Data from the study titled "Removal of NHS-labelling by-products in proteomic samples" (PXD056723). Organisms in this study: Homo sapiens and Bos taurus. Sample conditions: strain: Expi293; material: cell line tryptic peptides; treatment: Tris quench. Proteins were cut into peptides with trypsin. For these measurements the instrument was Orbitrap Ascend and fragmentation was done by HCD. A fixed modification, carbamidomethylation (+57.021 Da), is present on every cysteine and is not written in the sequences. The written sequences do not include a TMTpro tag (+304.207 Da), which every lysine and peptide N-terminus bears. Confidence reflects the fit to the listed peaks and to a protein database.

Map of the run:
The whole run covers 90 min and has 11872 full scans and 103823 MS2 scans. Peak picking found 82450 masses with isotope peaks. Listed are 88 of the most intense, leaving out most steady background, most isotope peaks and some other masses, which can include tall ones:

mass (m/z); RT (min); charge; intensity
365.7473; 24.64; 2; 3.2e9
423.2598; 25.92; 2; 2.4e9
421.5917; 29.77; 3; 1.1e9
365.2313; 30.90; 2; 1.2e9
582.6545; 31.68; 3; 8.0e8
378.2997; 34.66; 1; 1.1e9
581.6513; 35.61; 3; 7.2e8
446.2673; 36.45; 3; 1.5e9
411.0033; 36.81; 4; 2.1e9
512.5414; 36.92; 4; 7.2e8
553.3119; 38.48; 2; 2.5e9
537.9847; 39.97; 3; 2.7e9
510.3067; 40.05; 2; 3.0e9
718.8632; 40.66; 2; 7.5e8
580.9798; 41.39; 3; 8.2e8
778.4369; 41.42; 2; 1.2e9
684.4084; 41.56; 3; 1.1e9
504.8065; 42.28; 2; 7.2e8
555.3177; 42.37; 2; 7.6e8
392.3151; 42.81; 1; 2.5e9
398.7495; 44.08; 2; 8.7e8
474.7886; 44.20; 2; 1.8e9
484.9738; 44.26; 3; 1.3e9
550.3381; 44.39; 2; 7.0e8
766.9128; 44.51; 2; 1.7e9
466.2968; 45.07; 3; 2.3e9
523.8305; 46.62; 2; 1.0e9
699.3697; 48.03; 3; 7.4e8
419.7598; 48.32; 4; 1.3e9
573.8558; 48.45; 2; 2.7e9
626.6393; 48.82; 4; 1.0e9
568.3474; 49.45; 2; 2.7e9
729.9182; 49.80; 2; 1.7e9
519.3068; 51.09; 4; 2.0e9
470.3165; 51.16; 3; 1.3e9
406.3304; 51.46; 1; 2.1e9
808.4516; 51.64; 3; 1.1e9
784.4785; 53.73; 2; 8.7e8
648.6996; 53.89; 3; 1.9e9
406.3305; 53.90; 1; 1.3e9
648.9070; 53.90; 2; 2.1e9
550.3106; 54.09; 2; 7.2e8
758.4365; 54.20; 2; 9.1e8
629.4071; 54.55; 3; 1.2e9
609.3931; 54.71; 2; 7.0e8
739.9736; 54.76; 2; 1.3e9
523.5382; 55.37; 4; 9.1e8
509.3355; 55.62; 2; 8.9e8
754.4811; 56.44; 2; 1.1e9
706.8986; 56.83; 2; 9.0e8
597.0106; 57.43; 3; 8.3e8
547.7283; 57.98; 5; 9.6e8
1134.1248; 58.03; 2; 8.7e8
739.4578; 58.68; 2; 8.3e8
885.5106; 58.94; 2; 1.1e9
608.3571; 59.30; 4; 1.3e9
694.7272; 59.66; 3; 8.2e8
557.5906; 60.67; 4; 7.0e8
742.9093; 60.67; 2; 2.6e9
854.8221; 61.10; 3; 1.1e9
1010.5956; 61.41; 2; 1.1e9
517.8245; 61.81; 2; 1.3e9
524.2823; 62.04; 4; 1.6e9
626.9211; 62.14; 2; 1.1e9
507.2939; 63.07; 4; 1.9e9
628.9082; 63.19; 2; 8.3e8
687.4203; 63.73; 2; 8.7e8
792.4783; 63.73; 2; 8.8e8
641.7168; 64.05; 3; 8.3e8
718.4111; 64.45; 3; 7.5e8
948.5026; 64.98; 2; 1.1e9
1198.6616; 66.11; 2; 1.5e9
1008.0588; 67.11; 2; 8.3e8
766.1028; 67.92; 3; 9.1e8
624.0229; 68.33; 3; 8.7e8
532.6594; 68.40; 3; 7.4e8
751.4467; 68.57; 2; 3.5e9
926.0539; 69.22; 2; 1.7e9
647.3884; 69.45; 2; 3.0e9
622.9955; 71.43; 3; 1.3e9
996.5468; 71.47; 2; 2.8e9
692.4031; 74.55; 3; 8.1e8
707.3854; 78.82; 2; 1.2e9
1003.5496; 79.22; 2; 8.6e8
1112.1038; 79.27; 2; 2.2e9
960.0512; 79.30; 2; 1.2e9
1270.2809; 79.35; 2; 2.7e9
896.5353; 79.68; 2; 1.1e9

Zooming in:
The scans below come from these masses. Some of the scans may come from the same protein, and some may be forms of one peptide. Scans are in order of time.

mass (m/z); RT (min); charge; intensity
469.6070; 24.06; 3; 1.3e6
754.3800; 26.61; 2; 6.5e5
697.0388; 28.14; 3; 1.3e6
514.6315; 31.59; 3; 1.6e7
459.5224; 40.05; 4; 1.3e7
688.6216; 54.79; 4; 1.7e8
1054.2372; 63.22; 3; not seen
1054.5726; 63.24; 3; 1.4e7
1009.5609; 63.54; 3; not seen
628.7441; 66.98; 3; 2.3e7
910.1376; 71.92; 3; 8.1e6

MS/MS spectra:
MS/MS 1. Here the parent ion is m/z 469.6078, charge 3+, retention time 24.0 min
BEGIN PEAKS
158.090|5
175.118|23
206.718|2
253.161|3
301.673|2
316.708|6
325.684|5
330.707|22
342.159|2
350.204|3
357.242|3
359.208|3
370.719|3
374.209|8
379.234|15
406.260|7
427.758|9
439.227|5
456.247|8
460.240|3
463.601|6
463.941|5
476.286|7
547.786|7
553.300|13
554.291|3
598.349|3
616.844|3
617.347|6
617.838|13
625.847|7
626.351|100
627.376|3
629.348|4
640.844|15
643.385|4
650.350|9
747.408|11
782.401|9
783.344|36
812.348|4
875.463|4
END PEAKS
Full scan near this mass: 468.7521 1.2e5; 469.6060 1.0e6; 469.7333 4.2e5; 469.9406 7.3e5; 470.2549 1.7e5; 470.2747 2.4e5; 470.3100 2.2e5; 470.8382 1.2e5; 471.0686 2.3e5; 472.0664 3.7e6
Peptide call: GR(me)GAPPPPPSR
ID confidence: 85%
Competing matches: nothing close
From: Actin nucleation-promoting factor WASL (WASL, O00401)
Assignments:
175.118  y1
359.208  y3
456.247  y4
553.300  y5
650.350  y6
325.684  y6^2+
747.408  y7
374.209  y7^2+
875.463  y9
330.707  b4^2+
379.234  b5^2+
427.758  b6^2+
476.286  b7^2+
616.844  b10^2+
158.090  y1-NH3
439.227  y4-NH3
643.385  b4-NH3
370.719  b5-NH3^2+
463.601  p-H2O^3+
463.941  p-NH3^3+

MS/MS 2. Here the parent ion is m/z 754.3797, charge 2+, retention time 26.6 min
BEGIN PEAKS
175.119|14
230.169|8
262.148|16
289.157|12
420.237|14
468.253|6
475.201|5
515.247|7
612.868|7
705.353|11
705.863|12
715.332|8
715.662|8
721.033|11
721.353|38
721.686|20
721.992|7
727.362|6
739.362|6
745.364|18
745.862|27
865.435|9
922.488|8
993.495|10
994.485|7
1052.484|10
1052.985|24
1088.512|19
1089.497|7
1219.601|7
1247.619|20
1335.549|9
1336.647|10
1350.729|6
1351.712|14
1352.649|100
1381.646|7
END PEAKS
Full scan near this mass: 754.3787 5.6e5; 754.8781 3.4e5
Peptide call: DSSGTAVAPENR
ID confidence: 90%
Competing matches: nothing close
From: NEDD4-like E3 ubiquitin-protein ligase WWP2 (WWP2, O00308)
Assignments:
175.119  y1
289.157  y2
515.247  y4
1088.512  y11
420.237  b1
922.488  b7
993.495  b8
1219.601  b10
739.362  y7-NH3
745.364  p-H2O^2+
745.862  p-NH3^2+

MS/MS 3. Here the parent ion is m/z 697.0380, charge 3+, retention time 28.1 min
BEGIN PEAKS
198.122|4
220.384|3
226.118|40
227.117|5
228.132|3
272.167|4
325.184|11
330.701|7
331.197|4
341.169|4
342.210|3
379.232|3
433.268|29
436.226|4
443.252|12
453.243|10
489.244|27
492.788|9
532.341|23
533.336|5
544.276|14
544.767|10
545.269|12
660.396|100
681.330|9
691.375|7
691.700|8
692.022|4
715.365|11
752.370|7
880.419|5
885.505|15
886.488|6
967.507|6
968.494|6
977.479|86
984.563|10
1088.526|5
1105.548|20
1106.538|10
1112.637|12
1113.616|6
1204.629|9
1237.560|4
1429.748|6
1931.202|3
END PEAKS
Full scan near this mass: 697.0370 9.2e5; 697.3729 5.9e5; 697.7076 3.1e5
Peptide call: QVQPQVQPQAHSQGPR
ID confidence: 99%
Competing matches: nothing close
From: Cip1-interacting zinc finger protein (CIZ1, Q9ULV3)
Assignments:
272.167  y2
544.276  y5
681.330  y6
341.169  y6^2+
752.370  y7
880.419  y8
977.479  y9
489.244  y9^2+
1105.548  y10
1204.629  y11
1429.748  y13
715.365  y13^2+
433.268  b1
532.341  b2
660.396  b3
885.505  b5
984.563  b6
1112.637  b7
1088.526  y10-NH3
544.767  y10-NH3^2+
691.375  p-NH3^3+
198.122  int QP-CO
226.118  int QP
228.132  int VQ
325.184  int VQP
453.243  int VQPQ
545.269  y10-NH3^2+ isotope

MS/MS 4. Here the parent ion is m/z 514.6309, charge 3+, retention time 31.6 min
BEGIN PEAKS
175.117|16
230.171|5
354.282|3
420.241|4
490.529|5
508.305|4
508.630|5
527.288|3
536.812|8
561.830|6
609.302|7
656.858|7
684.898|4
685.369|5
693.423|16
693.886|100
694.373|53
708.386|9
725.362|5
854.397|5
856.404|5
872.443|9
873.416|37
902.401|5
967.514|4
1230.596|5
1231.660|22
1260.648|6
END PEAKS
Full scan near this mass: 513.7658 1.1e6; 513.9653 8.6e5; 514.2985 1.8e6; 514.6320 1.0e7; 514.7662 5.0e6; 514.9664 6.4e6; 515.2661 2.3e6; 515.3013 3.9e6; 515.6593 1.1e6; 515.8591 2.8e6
Peptide call: DKYGPPTR
ID confidence: 90%
Competing matches: nothing close
From: Serine/arginine-rich splicing factor 4 (SRSF4, Q08170)
Assignments:
175.117  y1
527.288  y5
561.830  y7^2+
420.241  b1
508.305  b3^2+
536.812  b4^2+
508.630  p-H2O^3+

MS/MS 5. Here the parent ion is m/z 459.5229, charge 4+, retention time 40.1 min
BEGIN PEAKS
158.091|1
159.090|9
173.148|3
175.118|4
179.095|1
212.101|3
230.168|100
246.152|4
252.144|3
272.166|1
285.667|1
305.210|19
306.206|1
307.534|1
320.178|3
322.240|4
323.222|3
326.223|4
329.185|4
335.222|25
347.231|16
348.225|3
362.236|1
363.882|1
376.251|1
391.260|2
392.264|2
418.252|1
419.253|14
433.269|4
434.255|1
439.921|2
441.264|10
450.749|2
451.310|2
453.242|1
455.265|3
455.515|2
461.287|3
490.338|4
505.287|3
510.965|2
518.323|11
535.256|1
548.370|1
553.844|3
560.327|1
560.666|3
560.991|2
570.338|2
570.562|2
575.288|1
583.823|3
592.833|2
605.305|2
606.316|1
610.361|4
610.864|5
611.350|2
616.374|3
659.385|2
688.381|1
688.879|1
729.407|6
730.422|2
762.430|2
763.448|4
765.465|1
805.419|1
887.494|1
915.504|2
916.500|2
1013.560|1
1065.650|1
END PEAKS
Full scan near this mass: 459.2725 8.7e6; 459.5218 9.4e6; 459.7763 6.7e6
Peptide call: not identified

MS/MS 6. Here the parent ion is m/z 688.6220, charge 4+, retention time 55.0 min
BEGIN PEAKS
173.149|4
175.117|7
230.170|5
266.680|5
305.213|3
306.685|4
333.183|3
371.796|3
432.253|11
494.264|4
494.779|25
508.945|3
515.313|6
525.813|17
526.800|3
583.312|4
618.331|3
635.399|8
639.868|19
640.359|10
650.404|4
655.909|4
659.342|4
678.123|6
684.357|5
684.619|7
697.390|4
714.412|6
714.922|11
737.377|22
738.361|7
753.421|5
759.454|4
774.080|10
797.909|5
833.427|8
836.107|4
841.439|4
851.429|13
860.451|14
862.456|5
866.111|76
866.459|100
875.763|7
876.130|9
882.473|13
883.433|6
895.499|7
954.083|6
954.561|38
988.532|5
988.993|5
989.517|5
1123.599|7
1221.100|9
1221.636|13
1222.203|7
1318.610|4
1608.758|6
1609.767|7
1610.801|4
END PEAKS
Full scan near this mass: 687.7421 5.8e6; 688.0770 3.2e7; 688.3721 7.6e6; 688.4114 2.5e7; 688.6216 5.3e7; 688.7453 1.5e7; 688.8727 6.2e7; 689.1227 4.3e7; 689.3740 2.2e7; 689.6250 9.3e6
Peptide call: ARPFPDGLAEDIDKGEVSAR
ID confidence: 99%
Competing matches: nothing close
From: Elongation factor 2 (EEF2, P13639)
Assignments:
175.117  y1
333.183  y3
432.253  y4
618.331  y6
525.813  y7^2+
639.868  y9^2+
697.390  y10^2+
882.473  y14^2+
988.532  y16^2+
659.342  y16^3+
266.680  b2^2+
494.779  b6^2+
737.377  b11^2+
851.429  b13^2+
774.080  b16^3+
836.107  b18^3+
759.454  b4-NH3
684.357  p-NH3^4+
305.213  whole tag

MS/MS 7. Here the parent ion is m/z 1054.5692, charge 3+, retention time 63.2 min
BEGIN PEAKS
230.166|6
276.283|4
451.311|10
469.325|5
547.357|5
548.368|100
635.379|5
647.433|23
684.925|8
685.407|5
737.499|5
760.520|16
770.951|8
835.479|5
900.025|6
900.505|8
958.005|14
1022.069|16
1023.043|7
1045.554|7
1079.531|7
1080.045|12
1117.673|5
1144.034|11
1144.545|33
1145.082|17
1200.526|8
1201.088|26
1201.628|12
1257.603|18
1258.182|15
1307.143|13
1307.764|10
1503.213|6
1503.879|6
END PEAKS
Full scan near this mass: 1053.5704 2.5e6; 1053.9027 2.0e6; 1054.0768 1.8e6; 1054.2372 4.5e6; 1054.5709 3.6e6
Peptide call: KVTFQGVGDEEDEDEIIVPK picked at isotope +2
ID confidence: 90%
Competing matches: nothing close
From: CD2 antigen cytoplasmic tail-binding protein 2 (CD2BP2, O95400)
Assignments:
548.368  y2
647.433  y3
760.520  y4
1117.673  y7
469.325  b3^2+
684.925  b7^2+
770.951  b9^2+
835.479  b10^2+
1079.531  b14^2+

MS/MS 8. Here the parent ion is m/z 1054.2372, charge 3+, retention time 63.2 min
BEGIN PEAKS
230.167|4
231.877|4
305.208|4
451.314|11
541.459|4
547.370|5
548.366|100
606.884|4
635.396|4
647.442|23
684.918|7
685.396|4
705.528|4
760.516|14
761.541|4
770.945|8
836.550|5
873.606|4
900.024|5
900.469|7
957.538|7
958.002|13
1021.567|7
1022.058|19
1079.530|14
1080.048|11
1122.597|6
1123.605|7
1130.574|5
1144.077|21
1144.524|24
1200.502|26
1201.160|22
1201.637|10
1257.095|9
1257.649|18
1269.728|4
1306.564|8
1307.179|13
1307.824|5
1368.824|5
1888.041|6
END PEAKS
Peptide call: KVTFQGVGDEEDEDEIIVPK picked at isotope +1
ID confidence: 99%
Competing matches: nothing close
From: CD2 antigen cytoplasmic tail-binding protein 2 (CD2BP2, O95400)
Assignments:
451.314  y1
548.366  y2
647.442  y3
760.516  y4
873.606  y5
606.884  b5^2+
635.396  b6^2+
1368.824  b7
684.918  b7^2+
770.945  b9^2+
1079.530  b14^2+
1144.077  b15^2+
305.208  whole tag

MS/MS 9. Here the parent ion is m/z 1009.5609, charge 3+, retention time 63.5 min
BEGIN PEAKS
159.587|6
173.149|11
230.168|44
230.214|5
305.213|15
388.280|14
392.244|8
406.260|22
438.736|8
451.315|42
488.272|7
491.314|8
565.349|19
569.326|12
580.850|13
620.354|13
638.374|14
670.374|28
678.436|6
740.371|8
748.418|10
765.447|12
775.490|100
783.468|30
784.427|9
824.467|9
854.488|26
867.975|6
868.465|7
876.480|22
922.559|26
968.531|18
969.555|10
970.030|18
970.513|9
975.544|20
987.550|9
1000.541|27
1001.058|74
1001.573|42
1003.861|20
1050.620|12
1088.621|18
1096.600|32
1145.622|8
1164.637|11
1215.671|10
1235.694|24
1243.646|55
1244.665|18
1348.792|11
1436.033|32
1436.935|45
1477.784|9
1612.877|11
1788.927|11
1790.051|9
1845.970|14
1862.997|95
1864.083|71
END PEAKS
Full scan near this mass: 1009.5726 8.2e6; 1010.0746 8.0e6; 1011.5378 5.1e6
Peptide call: SVEQQVIGFSGLSDDKNYK
ID confidence: 90%
Competing matches: nothing close
From: BAG family molecular chaperone regulator 5 (BAG5, Q9UL15)
Assignments:
451.315  y1
638.374  y5^2+
824.467  y9^2+
867.975  y10^2+
970.030  y12^2+
392.244  b1
491.314  b2
620.354  b3
748.418  b4
876.480  b5
975.544  b6
1088.621  b7
305.213  whole tag
Probably mixed in: TYTIANQFPLNK (2+, m/z 1009.57): b2 569.326, b3 670.374, b5 854.488, y5 922.559, b6 968.531, y6 1050.620, b7 1096.600, y9 1348.792

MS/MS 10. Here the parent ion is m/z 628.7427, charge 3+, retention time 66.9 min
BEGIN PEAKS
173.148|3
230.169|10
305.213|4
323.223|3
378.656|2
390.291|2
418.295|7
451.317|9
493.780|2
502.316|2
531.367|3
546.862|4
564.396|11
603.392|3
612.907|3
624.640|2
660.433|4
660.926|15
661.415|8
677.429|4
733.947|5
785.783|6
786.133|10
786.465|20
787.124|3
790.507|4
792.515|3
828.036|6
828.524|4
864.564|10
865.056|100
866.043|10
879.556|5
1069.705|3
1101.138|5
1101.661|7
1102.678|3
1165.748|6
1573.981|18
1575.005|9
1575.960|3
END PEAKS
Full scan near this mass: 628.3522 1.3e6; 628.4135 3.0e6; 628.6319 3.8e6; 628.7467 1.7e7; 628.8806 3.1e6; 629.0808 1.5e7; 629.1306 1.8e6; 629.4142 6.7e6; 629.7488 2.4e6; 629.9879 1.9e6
Peptide call: LIEKLDIK
ID confidence: 99%
Competing matches: nothing close
From: Elongation factor 2 (EEF2, P13639)
Assignments:
451.317  y1
564.396  y2
792.515  y4
612.907  y5^2+
677.429  y6^2+
418.295  b1
546.862  b4^2+
660.926  b6^2+
661.415  y3-H2O
305.213  whole tag

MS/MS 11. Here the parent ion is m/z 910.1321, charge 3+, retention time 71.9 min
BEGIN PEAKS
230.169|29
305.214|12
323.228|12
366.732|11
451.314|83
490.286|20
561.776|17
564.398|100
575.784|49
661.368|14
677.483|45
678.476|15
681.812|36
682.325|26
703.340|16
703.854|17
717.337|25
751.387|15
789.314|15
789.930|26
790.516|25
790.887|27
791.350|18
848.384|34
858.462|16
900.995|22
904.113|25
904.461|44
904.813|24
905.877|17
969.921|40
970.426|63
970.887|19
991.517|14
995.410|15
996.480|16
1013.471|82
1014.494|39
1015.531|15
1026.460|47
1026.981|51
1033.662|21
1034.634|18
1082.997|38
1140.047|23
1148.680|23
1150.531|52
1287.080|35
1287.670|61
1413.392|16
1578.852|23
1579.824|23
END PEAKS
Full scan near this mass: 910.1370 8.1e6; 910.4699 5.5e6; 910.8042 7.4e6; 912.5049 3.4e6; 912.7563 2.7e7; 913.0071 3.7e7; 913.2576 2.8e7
Peptide call: GQFNFDHPDAFDNELILK
ID confidence: 99%
Competing matches: nothing close
From: Uridine-cytidine kinase 2 (UCK2, Q9BZX2)
Assignments:
451.314  y1
564.398  y2
677.483  y3
1033.662  y6
1148.680  y7
1578.852  y11
789.930  y11^2+
858.462  y12^2+
490.286  b2
751.387  b4
1013.471  b6
1150.531  b7
575.784  b7^2+
681.812  b9^2+
717.337  b10^2+
790.887  b11^2+
848.384  b12^2+
969.921  b14^2+
1026.460  b15^2+
1082.997  b16^2+
996.480  b6-NH3
904.461  p-NH3^3+
305.214  whole tag
970.426  b14^2+ isotope

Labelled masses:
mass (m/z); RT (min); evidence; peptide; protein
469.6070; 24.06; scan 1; GR(me)GAPPPPPSR; WASL
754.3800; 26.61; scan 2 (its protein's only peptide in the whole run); DSSGTAVAPENR; WWP2 (rests on one peptide)
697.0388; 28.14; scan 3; QVQPQVQPQAHSQGPR; CIZ1
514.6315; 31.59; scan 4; DKYGPPTR; SRSF4
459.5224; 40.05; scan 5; unlabelled; -
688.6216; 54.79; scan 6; ARPFPDGLAEDIDKGEVSAR; EEF2
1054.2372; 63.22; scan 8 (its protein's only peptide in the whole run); KVTFQGVGDEEDEDEIIVPK picked at isotope +1; CD2BP2 (rests on one peptide)
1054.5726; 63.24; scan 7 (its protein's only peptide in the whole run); KVTFQGVGDEEDEDEIIVPK picked at isotope +2; CD2BP2 (rests on one peptide)
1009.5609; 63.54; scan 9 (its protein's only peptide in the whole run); SVEQQVIGFSGLSDDKNYK; BAG5 (rests on one peptide)
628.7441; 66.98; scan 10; LIEKLDIK; EEF2
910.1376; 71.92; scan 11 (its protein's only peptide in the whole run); GQFNFDHPDAFDNELILK; UCK2 (rests on one peptide)

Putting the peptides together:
- Scans 6 and 10: 2 peptides of Elongation factor 2 (EEF2, P13639). These scans cover residues 315-322 and 606-625 of its 858 residues.